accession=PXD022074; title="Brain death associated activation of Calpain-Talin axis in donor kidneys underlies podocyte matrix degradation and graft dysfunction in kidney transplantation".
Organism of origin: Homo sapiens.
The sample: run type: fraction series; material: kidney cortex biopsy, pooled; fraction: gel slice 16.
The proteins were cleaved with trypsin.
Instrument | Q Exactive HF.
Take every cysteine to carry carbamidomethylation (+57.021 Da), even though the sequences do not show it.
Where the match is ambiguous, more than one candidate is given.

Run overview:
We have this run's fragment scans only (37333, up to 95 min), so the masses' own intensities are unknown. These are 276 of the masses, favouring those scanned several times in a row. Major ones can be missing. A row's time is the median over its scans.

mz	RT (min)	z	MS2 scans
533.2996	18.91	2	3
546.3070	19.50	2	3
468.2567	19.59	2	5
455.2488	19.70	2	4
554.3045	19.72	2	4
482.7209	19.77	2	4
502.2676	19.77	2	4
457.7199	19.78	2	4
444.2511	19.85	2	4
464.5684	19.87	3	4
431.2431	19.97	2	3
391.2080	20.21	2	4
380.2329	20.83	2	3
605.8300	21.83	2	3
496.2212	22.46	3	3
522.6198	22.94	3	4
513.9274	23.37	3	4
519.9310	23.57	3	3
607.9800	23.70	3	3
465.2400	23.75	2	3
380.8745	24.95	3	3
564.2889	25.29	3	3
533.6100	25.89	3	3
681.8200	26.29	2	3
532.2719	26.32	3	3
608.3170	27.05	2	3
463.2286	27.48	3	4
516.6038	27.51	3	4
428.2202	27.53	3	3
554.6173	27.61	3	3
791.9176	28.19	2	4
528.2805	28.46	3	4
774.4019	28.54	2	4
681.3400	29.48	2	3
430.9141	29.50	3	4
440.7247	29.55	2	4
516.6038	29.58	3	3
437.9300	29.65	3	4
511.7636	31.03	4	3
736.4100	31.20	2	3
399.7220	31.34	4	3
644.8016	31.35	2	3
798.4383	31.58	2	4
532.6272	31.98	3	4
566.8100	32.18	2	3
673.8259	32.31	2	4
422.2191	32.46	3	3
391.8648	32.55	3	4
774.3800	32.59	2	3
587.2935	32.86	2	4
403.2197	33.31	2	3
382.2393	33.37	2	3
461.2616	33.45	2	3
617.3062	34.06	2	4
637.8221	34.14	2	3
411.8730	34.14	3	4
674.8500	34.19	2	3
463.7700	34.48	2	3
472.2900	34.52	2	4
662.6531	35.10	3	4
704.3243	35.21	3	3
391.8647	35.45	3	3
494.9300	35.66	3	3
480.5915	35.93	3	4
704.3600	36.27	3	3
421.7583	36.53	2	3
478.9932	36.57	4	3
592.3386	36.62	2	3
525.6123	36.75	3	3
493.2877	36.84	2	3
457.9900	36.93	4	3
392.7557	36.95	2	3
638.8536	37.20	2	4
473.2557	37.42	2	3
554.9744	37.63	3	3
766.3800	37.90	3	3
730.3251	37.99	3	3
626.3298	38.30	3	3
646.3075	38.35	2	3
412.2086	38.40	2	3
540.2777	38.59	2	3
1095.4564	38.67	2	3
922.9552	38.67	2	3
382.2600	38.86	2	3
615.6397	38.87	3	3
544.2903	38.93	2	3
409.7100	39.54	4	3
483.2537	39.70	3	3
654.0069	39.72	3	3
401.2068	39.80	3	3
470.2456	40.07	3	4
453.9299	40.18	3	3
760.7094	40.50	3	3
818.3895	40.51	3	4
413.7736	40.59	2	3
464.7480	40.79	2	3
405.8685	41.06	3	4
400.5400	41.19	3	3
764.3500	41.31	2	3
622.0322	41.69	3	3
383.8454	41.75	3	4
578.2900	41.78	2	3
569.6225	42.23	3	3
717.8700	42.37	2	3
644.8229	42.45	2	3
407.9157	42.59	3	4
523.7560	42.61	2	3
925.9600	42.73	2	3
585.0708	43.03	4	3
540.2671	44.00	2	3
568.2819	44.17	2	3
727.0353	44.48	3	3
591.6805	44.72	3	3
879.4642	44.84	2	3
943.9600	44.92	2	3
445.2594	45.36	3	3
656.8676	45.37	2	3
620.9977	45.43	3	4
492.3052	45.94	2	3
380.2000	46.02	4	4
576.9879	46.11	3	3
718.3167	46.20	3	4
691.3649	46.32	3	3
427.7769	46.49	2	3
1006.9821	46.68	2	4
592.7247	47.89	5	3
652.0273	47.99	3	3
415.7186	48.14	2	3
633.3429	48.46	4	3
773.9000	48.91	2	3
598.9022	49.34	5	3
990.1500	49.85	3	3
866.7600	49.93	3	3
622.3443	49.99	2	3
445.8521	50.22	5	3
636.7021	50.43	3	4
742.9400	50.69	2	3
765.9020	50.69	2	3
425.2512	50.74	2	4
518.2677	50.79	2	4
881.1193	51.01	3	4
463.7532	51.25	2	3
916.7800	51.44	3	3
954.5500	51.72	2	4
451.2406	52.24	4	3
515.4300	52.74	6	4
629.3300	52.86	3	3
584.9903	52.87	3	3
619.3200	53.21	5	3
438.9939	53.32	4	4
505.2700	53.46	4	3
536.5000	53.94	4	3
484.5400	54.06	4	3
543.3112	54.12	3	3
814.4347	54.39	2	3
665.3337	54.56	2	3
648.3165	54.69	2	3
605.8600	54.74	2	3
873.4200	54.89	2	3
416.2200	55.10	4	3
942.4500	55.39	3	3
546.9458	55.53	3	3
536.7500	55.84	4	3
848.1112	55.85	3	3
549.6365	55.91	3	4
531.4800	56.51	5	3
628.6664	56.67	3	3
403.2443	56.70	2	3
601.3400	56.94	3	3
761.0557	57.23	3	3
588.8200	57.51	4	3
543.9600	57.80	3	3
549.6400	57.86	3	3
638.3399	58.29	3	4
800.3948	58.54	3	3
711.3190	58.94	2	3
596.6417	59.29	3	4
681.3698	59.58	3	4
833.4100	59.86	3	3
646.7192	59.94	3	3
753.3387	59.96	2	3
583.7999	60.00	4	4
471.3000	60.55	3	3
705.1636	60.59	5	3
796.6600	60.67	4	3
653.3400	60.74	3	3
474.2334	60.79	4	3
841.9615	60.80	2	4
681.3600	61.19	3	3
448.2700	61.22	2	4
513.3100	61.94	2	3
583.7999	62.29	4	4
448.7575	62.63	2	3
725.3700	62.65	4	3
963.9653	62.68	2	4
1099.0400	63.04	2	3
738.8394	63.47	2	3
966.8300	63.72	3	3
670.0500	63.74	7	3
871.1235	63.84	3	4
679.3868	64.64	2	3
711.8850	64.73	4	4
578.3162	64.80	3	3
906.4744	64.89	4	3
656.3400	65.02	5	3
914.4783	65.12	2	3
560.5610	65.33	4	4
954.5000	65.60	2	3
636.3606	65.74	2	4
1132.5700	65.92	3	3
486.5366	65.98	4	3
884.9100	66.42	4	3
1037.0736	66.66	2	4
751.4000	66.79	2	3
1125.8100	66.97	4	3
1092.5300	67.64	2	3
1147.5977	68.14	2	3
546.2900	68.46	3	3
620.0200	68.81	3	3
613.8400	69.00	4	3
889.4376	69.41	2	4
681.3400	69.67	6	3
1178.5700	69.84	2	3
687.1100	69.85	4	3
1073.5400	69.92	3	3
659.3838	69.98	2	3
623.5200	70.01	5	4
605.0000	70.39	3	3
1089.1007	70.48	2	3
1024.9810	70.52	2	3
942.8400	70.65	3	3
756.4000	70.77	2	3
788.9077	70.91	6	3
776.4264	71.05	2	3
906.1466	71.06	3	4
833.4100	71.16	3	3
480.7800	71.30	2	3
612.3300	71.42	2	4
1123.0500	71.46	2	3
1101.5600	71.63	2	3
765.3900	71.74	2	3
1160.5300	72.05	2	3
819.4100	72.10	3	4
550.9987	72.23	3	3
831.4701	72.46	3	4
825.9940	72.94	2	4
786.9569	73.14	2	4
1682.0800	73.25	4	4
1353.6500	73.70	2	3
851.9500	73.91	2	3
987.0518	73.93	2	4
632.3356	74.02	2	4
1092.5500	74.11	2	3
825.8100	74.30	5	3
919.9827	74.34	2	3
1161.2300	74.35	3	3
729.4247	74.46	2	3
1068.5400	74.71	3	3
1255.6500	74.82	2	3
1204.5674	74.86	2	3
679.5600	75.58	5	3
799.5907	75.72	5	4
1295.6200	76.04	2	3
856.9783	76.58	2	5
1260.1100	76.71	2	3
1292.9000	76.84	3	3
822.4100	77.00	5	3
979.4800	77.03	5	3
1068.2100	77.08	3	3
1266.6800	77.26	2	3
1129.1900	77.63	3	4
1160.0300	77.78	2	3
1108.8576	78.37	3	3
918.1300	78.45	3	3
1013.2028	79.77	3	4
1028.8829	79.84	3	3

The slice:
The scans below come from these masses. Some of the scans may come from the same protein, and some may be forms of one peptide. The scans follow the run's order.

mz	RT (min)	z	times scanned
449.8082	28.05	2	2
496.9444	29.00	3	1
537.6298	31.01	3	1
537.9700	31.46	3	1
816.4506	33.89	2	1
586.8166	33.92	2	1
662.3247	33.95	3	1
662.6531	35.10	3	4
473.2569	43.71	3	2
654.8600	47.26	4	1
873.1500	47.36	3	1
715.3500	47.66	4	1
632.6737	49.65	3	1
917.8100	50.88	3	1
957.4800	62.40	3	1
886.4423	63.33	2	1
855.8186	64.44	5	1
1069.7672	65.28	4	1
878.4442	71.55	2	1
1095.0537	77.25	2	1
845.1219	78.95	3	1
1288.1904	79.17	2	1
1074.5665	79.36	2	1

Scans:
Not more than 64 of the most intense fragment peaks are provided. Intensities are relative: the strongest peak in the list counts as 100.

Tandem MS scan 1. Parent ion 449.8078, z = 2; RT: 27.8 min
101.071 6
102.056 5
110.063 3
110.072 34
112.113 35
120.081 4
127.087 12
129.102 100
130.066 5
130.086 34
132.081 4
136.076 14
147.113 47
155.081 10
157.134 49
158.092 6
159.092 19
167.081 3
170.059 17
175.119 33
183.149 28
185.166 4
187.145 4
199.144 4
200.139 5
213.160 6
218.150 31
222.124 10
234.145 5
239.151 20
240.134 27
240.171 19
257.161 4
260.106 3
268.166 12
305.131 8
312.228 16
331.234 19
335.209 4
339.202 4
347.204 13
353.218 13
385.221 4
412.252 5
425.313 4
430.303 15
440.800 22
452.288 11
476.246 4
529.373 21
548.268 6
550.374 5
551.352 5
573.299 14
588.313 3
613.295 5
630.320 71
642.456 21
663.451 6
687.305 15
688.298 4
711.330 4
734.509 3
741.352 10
Candidate peptides: {"QKIVVIAK": 0.99}
Fragment annotation: a1 (101.07), y1-H2O (129.10), y1-NH3 (130.09), y1 (147.11), y2-H2O (200.14), y2 (218.15), b2-H2O (239.15), b2-NH3 (240.13), b2 (257.16), internal IVV (312.23), y3 (331.23), b3-NH3 (353.22), internal IVVI (425.31), y4 (430.30), prec-H2O++ (440.80), b4-NH3 (452.29), y5 (529.37), b5-H2O (550.37), b5-NH3 (551.35), y6 (642.46), b6-H2O (663.45)

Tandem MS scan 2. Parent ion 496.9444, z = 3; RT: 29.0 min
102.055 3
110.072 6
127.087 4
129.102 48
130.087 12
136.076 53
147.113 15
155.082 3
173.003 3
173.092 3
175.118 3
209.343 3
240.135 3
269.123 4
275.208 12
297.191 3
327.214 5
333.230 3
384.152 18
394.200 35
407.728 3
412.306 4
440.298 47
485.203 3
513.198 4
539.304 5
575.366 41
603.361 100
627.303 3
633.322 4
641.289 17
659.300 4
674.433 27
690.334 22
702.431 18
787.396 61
Candidate peptides: {"RAVLYVPGNDEKK": 0.99}
Fragment annotation: imm. E (102.06), internal PG-CO (127.09), y1-H2O (129.10), y1-NH3 (130.09), imm. Y (136.08), y1 (147.11), internal PG (155.08), internal PGN (269.12), y2 (275.21), b3 (327.21), internal PGND (384.15), y7++ (394.20), a4 (412.31), b4 (440.30), internal PGNDE (513.20), a5 (575.37), b5 (603.36), y5 (633.32), internal PGNDEK (641.29), a6 (674.43), y6 (690.33), b6 (702.43), y7 (787.40)

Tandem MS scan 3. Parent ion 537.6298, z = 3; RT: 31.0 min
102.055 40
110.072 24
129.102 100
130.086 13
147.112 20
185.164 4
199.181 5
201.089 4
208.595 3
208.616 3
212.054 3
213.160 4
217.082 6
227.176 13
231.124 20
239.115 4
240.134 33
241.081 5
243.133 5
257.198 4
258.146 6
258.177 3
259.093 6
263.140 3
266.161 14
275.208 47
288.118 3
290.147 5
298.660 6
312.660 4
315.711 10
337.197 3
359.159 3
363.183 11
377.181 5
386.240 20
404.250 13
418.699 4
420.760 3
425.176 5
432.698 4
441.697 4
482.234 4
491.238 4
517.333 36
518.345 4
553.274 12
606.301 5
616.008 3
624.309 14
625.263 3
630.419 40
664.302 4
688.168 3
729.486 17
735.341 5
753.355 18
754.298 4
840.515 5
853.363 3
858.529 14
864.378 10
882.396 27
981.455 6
Candidate peptides: not identified

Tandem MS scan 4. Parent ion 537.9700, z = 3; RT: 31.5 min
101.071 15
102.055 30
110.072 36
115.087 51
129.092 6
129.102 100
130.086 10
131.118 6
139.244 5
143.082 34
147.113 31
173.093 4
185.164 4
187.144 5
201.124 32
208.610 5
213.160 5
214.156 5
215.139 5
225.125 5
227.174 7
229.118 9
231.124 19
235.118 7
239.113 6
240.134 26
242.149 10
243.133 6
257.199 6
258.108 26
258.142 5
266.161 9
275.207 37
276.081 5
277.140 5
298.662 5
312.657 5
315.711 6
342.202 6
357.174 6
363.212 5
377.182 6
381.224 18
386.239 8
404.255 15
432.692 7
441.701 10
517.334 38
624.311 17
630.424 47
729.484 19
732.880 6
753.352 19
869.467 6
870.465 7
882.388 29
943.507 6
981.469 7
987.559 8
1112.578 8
Candidate peptides: {"LYQADGYAVKELLK with an M+1 precursor": 0.30, "anything else": 0.70}
Fragment annotation: imm. Q (101.07), imm. E (102.06), y1-H2O (129.10), y1-NH3 (130.09), y1 (147.11), y3++ (187.14), y5++ (315.71), y5 (630.42), y6 (729.48), b13++ (732.88), b8 (882.39), b9 (981.47)

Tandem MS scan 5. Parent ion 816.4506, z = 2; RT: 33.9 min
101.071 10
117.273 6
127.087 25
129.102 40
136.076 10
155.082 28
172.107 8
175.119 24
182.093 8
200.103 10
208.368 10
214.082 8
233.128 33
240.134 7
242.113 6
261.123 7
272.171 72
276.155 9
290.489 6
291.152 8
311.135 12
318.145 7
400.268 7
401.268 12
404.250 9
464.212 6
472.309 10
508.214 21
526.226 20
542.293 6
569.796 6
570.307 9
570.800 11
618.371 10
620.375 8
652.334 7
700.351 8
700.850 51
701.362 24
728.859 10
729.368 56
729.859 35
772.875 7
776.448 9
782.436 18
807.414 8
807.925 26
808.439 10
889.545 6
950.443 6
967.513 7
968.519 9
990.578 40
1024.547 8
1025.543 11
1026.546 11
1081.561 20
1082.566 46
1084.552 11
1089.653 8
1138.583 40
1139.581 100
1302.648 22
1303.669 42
Candidate peptides: {"QAQNTVTLATSIKEK": 0.99}
Fragment annotation: a1 (101.07), y1-H2O (129.10), a2 (172.11), b2-H2O (182.09), b2 (200.10), y2 (276.16), b3-NH3 (311.14), y3 (404.25), b5-NH3 (526.23), y7 (776.45), y8 (889.55), y9 (990.58), y10 (1089.65)

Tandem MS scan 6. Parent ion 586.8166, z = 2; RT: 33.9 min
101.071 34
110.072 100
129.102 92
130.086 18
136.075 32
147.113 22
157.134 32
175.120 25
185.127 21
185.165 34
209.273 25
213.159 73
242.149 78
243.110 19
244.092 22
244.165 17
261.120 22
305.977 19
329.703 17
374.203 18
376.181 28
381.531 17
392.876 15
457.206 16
Candidate peptides: unknown

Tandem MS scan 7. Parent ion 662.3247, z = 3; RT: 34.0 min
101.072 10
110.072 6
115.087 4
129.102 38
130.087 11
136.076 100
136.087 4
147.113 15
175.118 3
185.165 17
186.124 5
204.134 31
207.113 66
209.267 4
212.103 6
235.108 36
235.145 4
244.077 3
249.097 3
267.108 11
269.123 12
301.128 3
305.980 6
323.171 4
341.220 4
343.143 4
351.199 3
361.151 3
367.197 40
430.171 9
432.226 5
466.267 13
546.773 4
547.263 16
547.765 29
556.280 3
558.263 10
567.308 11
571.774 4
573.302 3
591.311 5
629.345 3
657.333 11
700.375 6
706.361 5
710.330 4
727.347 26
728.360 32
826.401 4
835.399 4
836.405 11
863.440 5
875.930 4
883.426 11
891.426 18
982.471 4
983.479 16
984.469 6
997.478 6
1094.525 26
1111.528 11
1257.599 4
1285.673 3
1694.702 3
Candidate peptides: {"AYVKEHYPNGVCTVYGK": 0.99}
Fragment annotation: imm. H (110.07), y1-H2O (129.10), y1-NH3 (130.09), imm. Y (136.08), y1 (147.11), y2-H2O (186.12), y2 (204.13), a2 (207.11), internal PN (212.10), b2 (235.11), internal EH-H2O (249.10), internal EH (267.11), internal PNG (269.12), internal HY (301.13), internal VCT-H2O (343.14), internal VCT (361.15), y3 (367.20), internal EHY (430.17), y4 (466.27), y10++ (547.77), internal KEHY (558.26), y5 (567.31), b10-NH3++ (571.77), b5-H2O (573.30), b5 (591.31), a6 (700.38), y6-NH3 (710.33), y6 (727.35), b6 (728.36), y7 (826.40), a7 (863.44), y15++ (875.93), y8 (883.43), b7 (891.43), y9 (997.48), y10 (1094.53), y11 (1257.60)

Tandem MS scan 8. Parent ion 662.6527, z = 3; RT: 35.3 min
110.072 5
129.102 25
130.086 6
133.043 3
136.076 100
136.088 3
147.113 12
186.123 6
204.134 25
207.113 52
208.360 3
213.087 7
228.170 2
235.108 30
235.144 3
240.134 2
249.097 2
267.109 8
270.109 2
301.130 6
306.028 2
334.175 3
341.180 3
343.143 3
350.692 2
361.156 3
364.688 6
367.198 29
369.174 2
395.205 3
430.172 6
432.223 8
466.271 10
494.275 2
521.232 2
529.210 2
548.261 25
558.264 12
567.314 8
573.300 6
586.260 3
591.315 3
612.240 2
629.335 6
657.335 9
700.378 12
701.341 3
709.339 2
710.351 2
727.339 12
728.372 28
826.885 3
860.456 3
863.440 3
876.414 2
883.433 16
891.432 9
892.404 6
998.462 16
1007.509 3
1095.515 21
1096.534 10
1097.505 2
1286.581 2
Relative to scan 7, the neutral mass is about 0.98 Da heavier. Recurring here: scan 7's b7, y1, y2, y3, y4, y5, y6 and y8. Moved by the same mass, divided by the ion's charge: that scan's y9 to 998.46, y10 to 1095.52, y10++ to 548.26.
Candidate peptides: {"AYVKEHYPN(deam)GVCTVYGK": 0.99}
Fragment annotation: imm. H (110.07), y1-H2O (129.10), y1-NH3 (130.09), imm. C(cam) (133.04), imm. Y (136.08), y1 (147.11), y2-H2O (186.12), y2 (204.13), a2 (207.11), internal PN(deam) (213.09), internal VK (228.17), b2 (235.11), internal EH-H2O (249.10), internal EH (267.11), internal PN(deam)G (270.11), internal HY (301.13), b3 (334.18), internal VCT-H2O (343.14), internal VCT (361.16), b6++ (364.69), y3 (367.20), internal PN(deam)GV (369.17), internal KEH (395.21), internal EHY (430.17), y4 (466.27), internal VKEH (494.28), internal PN(deam)GVC (529.21), y10++ (548.26), internal KEHY (558.26), y5 (567.31), b5-H2O (573.30), b5 (591.32), a6 (700.38), y6-H2O (709.34), y6 (727.34), b6 (728.37), y14++ (826.89), a7 (863.44), y8 (883.43), b7 (891.43), y9 (998.46), y10 (1095.52)

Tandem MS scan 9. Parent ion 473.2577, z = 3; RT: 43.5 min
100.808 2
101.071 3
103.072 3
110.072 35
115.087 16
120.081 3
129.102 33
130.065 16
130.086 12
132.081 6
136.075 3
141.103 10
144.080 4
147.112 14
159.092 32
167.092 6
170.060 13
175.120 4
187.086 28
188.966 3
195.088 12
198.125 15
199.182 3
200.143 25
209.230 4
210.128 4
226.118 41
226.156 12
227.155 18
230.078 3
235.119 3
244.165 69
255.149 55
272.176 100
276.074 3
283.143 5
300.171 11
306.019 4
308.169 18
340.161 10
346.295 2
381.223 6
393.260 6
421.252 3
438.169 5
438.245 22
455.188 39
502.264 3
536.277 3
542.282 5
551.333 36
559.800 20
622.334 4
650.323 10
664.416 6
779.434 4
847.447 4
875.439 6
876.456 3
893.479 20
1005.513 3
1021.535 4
Candidate peptides: {"WIPQNDLLGHPK": 0.90, "WLPQNDLLGHPK": 0.05}
Fragment annotation for the leading candidate: imm. Q (101.07), imm. H (110.07), y1-H2O (129.10), y1-NH3 (130.09), y1 (147.11), imm. W (159.09), internal GH-CO (167.09), internal GH (195.09), internal PQ-CO (198.13), internal PQ (226.12), y2-H2O (226.16), internal ND (230.08), internal HP (235.12), y2 (244.17), a2 (272.18), b2 (300.17), internal LGH (308.17), internal PQN (340.16), y3 (381.22), internal LLGH (421.25), y4 (438.25), internal PQND (455.19), y9-H2O++ (502.26), y5 (551.33), y10++ (559.80), y6 (664.42), y7 (779.43), y8-NH3 (876.46), y8 (893.48), y9 (1021.54)

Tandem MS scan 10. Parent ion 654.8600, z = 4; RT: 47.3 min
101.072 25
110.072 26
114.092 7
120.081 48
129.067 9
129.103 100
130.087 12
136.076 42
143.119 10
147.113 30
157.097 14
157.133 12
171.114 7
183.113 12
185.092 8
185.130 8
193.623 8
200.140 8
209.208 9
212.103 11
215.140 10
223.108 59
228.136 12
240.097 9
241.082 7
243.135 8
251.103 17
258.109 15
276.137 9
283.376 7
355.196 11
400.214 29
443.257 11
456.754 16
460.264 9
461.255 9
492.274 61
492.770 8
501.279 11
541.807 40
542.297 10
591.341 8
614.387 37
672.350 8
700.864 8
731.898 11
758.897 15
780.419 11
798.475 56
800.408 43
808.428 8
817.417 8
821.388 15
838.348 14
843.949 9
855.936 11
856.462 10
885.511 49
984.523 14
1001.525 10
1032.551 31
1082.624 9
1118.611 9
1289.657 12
Candidate peptides: {"QVIHPNQIAVVQEQFSPSPEKIK": 0.90}
Fragment annotation: a1 (101.07), imm. H (110.07), imm. F (120.08), y1-H2O (129.10), y1-NH3 (130.09), internal AV-CO (143.12), y1 (147.11), internal SP-CO (157.10), internal IA-CO (157.13), internal AV (171.11), internal SP (185.09), internal IA (185.13), a2 (200.14), internal PN (212.10), b2 (228.14), internal QE-H2O (240.10), internal QE (258.11), internal PEK (355.20), b7-H2O++ (400.21), y8++ (443.26), b8-H2O++ (456.75), b4-H2O (460.26), b4-NH3 (461.26), b9-H2O++ (492.27), b9-NH3++ (492.77), b9++ (501.28), b10-H2O++ (541.81), b10-NH3++ (542.30), b11-H2O++ (591.34), y5 (614.39), b6-NH3 (672.35), y12-NH3++ (700.86), y13++ (758.90), y7 (798.48), b7-NH3 (800.41), y14++ (808.43), b7 (817.42), y15++ (843.95), y8 (885.51), b9-NH3 (984.52), b10-H2O (1082.62), y11 (1289.66)

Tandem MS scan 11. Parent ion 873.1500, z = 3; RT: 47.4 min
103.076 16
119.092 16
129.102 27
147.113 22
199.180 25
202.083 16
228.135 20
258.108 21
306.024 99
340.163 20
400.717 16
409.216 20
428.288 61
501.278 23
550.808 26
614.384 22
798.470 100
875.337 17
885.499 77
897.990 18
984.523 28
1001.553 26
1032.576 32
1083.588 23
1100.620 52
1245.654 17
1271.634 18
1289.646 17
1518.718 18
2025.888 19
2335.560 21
Candidate peptides: {"QVIHPNQIAVVQEQFSPSPEKIK with an M+1 precursor": 0.85, "anything else": 0.15}
Fragment annotation: y1-H2O (129.10), y1 (147.11), b2 (228.14), internal QE (258.11), internal PNQ (340.16), b7++ (409.22), b9++ (501.28), b10++ (550.81), y5 (614.38), y7 (798.47), y8 (885.50), b9-NH3 (984.52), b9 (1001.55), y9 (1032.58), b10-NH3 (1083.59), b10 (1100.62)

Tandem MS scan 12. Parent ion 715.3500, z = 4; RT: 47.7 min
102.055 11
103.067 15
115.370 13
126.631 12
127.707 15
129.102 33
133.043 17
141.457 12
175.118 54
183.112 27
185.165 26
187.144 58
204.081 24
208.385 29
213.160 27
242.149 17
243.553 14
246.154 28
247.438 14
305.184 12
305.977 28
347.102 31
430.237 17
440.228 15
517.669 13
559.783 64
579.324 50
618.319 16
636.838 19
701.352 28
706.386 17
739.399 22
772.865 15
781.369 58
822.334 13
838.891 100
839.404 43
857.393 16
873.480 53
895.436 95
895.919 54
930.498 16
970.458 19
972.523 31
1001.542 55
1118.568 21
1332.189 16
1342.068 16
Candidate peptides: {"IPSLNVDCAVLDCEDGVAANKKNEAR": 0.99}
Fragment annotation: imm. E (102.06), imm. C(cam) (133.04), y1 (175.12), internal VL-CO (185.17), internal VL (213.16), internal VAA (242.15), y2 (246.15), internal DCA (347.10), y7++ (430.24), y11++ (579.32), y12++ (636.84), y13++ (701.35), b7 (739.40), y14-NH3++ (772.87), y14++ (781.37), y15++ (838.89), y16++ (895.44), y8 (930.50), b9 (970.46), y9 (1001.54)

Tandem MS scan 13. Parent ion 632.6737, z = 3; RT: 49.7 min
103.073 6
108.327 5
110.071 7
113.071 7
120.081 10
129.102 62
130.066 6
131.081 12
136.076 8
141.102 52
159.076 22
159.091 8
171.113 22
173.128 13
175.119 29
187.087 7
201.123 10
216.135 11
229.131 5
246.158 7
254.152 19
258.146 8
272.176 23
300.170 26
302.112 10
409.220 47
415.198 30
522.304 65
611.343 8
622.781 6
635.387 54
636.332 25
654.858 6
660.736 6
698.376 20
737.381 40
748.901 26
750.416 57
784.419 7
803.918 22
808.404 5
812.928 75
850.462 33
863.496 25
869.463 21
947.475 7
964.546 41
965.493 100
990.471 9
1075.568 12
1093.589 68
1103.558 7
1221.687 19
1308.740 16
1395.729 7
Candidate peptides: {"ASIGATSSKETLDILYAR": 0.99}
Fragment annotation: a2 (131.08), imm. Y (136.08), b2 (159.08), internal IG (171.11), internal SI-CO (173.13), y1 (175.12), internal SI (201.12), internal SK (216.14), y2-NH3 (229.13), y2 (246.16), b3-H2O (254.15), internal KE (258.15), y3 (409.22), y4 (522.30), y10++ (611.34), y5 (635.39), y11++ (654.86), y12++ (698.38), y13++ (748.90), y6 (750.42), y14++ (784.42), y15-H2O++ (803.92), y15++ (812.93), y7 (863.50), y16++ (869.46), y8 (964.55), y9-H2O (1075.57), y9 (1093.59), y10 (1221.69), y12 (1395.73)
Likely also present: LWDLTTGTTTR (2+, m/z 632.83): b2 (300.17), b3 (415.20), y6 (636.33), y7 (737.38), y8 (850.46), y9 (965.49)

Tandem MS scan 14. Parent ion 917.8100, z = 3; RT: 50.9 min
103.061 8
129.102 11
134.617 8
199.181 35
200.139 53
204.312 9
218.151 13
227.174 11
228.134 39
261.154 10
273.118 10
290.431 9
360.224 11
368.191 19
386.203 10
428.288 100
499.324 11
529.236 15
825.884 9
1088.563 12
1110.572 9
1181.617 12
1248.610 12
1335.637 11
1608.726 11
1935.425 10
Candidate peptides: {"NLGTVGAVALDCKGNVAYATSTGGIVNK with an M+1 precursor": 0.50, "NLGTVGAVALDCKGN(deam)VAYATSTGGIVNK": 0.05, "anything else": 0.45}
Fragment annotation for the leading candidate: y1-H2O (129.10), a2 (200.14), b2 (228.13), y2 (261.15), y3 (360.22), b4-H2O (368.19), b4 (386.20), y11 (1110.57), y12 (1181.62)

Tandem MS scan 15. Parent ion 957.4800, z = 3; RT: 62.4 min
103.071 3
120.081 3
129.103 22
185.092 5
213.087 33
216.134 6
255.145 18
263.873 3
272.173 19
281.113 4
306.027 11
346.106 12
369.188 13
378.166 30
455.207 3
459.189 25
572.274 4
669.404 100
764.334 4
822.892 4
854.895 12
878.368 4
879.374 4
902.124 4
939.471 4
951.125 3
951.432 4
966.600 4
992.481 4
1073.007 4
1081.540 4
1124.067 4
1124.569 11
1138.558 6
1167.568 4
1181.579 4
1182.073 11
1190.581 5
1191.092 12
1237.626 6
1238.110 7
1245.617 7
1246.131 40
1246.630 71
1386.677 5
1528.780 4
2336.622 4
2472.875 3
Candidate peptides: unassigned

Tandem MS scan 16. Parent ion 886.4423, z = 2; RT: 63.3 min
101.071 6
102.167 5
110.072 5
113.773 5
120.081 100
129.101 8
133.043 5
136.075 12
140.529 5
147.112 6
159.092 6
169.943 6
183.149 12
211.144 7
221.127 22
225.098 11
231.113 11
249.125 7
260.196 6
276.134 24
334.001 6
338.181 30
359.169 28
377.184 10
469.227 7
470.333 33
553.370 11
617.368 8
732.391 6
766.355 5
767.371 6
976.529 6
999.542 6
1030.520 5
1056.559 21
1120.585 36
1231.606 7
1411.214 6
Candidate peptides: {"GAFTFQGSMIDM(ox)PLLK": 0.99}
Fragment annotation: a2 (101.07), imm. F (120.08), y1-H2O (129.10), y1 (147.11), internal PL-CO (183.15), internal PL (211.14), internal FT-CO (221.13), internal FT-H2O (231.11), internal FT (249.13), y2 (260.20), b3 (276.13), b4-H2O (359.17), b4 (377.18), y4 (470.33), y5-CH4SO (553.37), y5 (617.37), y6 (732.39), y8 (976.53), y10 (1120.59), y11-NH3 (1231.61)

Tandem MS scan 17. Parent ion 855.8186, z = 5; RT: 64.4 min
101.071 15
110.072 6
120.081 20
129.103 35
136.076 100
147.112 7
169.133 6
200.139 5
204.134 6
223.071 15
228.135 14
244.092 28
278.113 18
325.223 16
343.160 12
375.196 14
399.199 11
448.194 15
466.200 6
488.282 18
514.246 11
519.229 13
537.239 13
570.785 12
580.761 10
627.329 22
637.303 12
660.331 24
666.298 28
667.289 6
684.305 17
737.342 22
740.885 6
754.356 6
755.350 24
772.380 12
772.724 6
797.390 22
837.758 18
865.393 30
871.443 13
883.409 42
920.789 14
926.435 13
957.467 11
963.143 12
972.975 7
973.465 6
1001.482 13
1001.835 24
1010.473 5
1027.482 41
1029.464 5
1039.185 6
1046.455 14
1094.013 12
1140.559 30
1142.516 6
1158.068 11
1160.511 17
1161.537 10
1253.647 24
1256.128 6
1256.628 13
Candidate peptides: {"EGAAHAFAQYNLDQFTPVKIEGYEDQVLITEHGDLGNGK": 0.99}
Fragment annotation: imm. Q (101.07), imm. H (110.07), imm. F (120.08), y1-H2O (129.10), imm. Y (136.08), y1 (147.11), internal NL-CO (200.14), y2 (204.13), internal NL (228.14), internal DQ (244.09), internal YN (278.11), internal PVK (325.22), y10+++ (343.16), y4 (375.20), y8++ (399.20), b5-H2O (448.19), b5 (466.20), y5 (488.28), y10++ (514.25), b6-H2O (519.23), b6 (537.24), y11++ (570.79), b11++ (580.76), y12++ (627.33), b12++ (637.30), y7 (660.33), b7-H2O (666.30), b7 (684.31), b8-H2O (737.34), y14++ (740.89), b8 (755.35), y21+++ (772.38), y8 (797.39), y23+++ (837.76), b9-H2O (865.39), y24+++ (871.44), b9 (883.41), y9 (926.44), y26+++ (963.14), y18++ (972.98), y27+++ (1001.48), y10-NH3 (1010.47), y10 (1027.48), y28+++ (1039.19), b10 (1046.46), y20++ (1094.01), y11 (1140.56), b11-H2O (1142.52), y21++ (1158.07), b11 (1160.51), y12 (1253.65), y23++ (1256.13), y23++ isotope (1256.63)

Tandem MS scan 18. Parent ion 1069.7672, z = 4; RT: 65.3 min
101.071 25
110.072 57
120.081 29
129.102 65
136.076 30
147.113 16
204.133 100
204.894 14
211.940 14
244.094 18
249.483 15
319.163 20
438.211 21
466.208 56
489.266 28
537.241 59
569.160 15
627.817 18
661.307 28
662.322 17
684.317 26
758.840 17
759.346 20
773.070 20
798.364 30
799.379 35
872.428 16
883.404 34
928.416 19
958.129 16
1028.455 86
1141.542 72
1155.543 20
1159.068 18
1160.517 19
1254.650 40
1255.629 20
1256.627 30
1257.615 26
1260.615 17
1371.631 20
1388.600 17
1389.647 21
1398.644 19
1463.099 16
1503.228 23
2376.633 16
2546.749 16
Relative to scan 17, this peptide measures about 0.98 Da heavier. Recurring here: scan 17's b5, b6, b7, b9, b11, y1 and y2. Shifted by that mass: that scan's y5 to 489.27, y7 to 661.31, y8 to 798.36, y10 to 1028.46, y11 to 1141.54.
Candidate peptides: {"EGAAHAFAQYNLDQFTPVKIEGYEDQVLITEHGDLGN(deam)GK": 0.90}
Fragment annotation: imm. Q (101.07), imm. H (110.07), imm. F (120.08), y1-H2O (129.10), imm. Y (136.08), y1 (147.11), y2 (204.13), internal DQ (244.09), y3 (319.16), a5 (438.21), b5 (466.21), y5 (489.27), b6 (537.24), y12++ (627.82), y7 (661.31), b7 (684.32), b14++ (758.84), b14++ isotope (759.35), y8 (798.36), b9 (883.40), y10 (1028.46), y11 (1141.54), b11 (1160.52), y12 (1254.65), y23++ (1256.63), b13 (1388.60), b25-NH3++ (1389.65), b27-NH3++ (1503.23)

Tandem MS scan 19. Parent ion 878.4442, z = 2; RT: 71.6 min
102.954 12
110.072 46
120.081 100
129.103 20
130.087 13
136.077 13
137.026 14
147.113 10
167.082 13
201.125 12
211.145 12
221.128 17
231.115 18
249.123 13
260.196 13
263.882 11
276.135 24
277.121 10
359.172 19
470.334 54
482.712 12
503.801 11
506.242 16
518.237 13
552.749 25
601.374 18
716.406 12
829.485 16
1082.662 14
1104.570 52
Compared with scan 16, the neutral mass is about 16.00 Da lighter. The peaks in common include that scan's b3, y1, y2 and y4. Moved by the same mass: that scan's y5 to 601.37, y6 to 716.41, y10 to 1104.57.
Candidate peptides: {"GAFTFQGSMIDMPLLK": 0.99}
Fragment annotation: imm. F (120.08), y1-H2O (129.10), y1-NH3 (130.09), y1 (147.11), internal PL (211.15), internal FT-CO (221.13), internal FT-H2O (231.12), internal FT (249.12), y2 (260.20), b3 (276.14), b4-H2O (359.17), y4 (470.33), b5-H2O (506.24), y5 (601.37), y6 (716.41), y7 (829.49), y10 (1104.57)

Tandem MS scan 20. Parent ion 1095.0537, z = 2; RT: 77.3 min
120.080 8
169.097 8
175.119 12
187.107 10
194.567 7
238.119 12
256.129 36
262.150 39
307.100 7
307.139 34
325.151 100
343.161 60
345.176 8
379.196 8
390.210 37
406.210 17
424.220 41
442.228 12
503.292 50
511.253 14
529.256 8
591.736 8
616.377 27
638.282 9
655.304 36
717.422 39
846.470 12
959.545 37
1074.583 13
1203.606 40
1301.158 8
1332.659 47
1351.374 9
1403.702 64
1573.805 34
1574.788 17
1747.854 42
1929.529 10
Candidate peptides: {"(ac)-VNSVSSGLAEEDLETLLQSR": 0.85, "anything else": 0.15}
Fragment annotation: internal SV-H2O (169.10), y1 (175.12), internal SV (187.11), b2-H2O (238.12), b2 (256.13), y2 (262.15), b3-H2O (325.15), b3 (343.16), internal SSGL (345.18), y3 (390.21), b4-H2O (424.22), b4 (442.23), y4 (503.29), b5-H2O (511.25), b5 (529.26), y5 (616.38), b7-H2O (655.30), y6 (717.42), y7 (846.47), y8 (959.55), y9 (1074.58), y10 (1203.61), y11 (1332.66), y12 (1403.70), y14 (1573.81), y16 (1747.85)

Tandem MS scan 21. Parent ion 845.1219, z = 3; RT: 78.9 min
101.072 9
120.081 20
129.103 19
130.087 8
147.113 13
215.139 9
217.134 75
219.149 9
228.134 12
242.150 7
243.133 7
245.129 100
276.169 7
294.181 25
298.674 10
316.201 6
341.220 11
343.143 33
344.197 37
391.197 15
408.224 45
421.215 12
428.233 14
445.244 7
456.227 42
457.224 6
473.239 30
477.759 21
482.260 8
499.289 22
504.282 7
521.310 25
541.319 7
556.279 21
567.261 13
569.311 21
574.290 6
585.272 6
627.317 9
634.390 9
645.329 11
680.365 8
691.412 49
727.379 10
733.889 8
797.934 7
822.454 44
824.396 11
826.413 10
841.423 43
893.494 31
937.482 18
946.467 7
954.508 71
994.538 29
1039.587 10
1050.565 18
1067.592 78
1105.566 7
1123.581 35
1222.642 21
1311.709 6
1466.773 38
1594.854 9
Candidate peptides: {"KLEQPMNLIPFVETAMGLLNFK": 0.99}
Fragment annotation: imm. Q (101.07), imm. F (120.08), y1-H2O (129.10), y1-NH3 (130.09), y1 (147.11), internal LE-CO (215.14), internal PF-CO (217.13), internal NL (228.13), internal LE (243.13), internal PF (245.13), y2-H2O (276.17), y2 (294.18), b5++ (298.67), internal NLI (341.22), internal PMN (343.14), internal PFV (344.20), y3-NH3 (391.20), y3 (408.22), b7++ (421.22), internal PMNL (456.23), internal PFVE (473.24), b8++ (477.76), b4-NH3 (482.26), b4 (499.29), y4-NH3 (504.28), y4 (521.31), internal PMNLI (569.31), internal PFVET (574.29), y5 (634.39), internal PFVETA (645.33), y6 (691.41), b6 (727.38), y13++ (733.89), y7 (822.45), b7-NH3 (824.40), b7 (841.42), y8 (893.49), b8-NH3 (937.48), b8 (954.51), y9 (994.54), b9-NH3 (1050.57), b9 (1067.59), y10-H2O (1105.57), y10 (1123.58), y11 (1222.64), b11 (1311.71), y13 (1466.77)

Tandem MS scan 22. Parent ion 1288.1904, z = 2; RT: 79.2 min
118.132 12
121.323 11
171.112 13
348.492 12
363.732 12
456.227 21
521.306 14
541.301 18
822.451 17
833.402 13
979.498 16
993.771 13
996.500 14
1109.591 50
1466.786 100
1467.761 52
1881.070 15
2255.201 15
Candidate peptides: {"(ac)-KLEQPMNLIPFVETAMGLLNFK": 0.40, "anything else": 0.60}
Fragment annotation: b1 (171.11), internal PMNL (456.23), y4 (521.31), b4 (541.30), y7 (822.45), b8-NH3 (979.50), b8 (996.50), b9 (1109.59), y13 (1466.79)

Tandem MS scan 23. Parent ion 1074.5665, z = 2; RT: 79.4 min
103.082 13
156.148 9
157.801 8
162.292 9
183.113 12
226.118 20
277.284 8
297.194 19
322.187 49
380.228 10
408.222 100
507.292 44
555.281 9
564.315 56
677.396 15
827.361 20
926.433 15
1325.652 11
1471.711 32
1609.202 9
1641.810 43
Candidate peptides: {"(+26)-VGPQVGLFLDAVVFGGEDFR": 0.40, "anything else": 0.60}
Fragment annotation: b2 (183.11), internal PQ (226.12), y2 (322.19), a4 (380.23), b4 (408.22), b5 (507.29), b6 (564.32), b7 (677.40), y7 (827.36), y8 (926.43), y13 (1471.71), y15 (1641.81)

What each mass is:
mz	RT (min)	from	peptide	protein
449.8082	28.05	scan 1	QKIVVIAK	CLYBL
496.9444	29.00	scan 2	RAVLYVPGNDEKK	CLYBL
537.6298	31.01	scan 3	no label	-
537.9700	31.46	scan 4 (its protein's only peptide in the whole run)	LYQADGYAVKELLK with an M+1 precursor (only a guess)	CLUAP1, if the peptide is right (rests on one peptide)
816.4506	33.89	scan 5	QAQNTVTLATSIKEK	CLYBL
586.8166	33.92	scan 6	no label	-
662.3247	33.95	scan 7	AYVKEHYPNGVCTVYGK	CAPZA2
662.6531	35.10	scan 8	AYVKEHYPN(deam)GVCTVYGK	CAPZA2
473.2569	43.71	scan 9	WIPQNDLLGHPK	UGT2A3 (or a close relative)
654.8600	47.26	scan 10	QVIHPNQIAVVQEQFSPSPEKIK	CLYBL
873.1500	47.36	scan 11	QVIHPNQIAVVQEQFSPSPEKIK with an M+1 precursor	CLYBL
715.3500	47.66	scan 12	IPSLNVDCAVLDCEDGVAANKKNEAR	CLYBL
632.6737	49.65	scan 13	ASIGATSSKETLDILYAR	CLYBL
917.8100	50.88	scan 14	NLGTVGAVALDCKGNVAYATSTGGIVNK with an M+1 precursor (uncertain)	ASRGL1, if the peptide is right
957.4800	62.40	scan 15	no label	-
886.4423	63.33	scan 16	GAFTFQGSMIDM(ox)PLLK	CLYBL
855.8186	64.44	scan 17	EGAAHAFAQYNLDQFTPVKIEGYEDQVLITEHGDLGNGK	CAPZA2
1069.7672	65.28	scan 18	EGAAHAFAQYNLDQFTPVKIEGYEDQVLITEHGDLGN(deam)GK	CAPZA2
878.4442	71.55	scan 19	GAFTFQGSMIDMPLLK	CLYBL
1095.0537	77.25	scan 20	(ac)-VNSVSSGLAEEDLETLLQSR	CLYBL
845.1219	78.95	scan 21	KLEQPMNLIPFVETAMGLLNFK	CLYBL
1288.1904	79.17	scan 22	(ac)-KLEQPMNLIPFVETAMGLLNFK (only a guess)	CLYBL, if the peptide is right
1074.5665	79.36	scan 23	(+26)-VGPQVGLFLDAVVFGGEDFR (only a guess)	CLYBL, if the peptide is right

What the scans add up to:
- Scans 1, 2, 5, 10, 11, 12, 13, 16, 19, 20 and 21: 9 peptides of Citramalyl-CoA lyase, mitochondrial (CLYBL, Q8N0X4). These scans cover residues 46-58, 62-87, 108-127, 159-180, 209-234, 270-292 and 310-340 of its 340 residues. Scans 22 and 23 may belong here too.
- Scans 7, 8, 17 and 18: 2 peptides of F-actin-capping protein subunit alpha-2 (CAPZA2, P47755). These scans cover residues 48-86 and 130-146 of its 286 residues.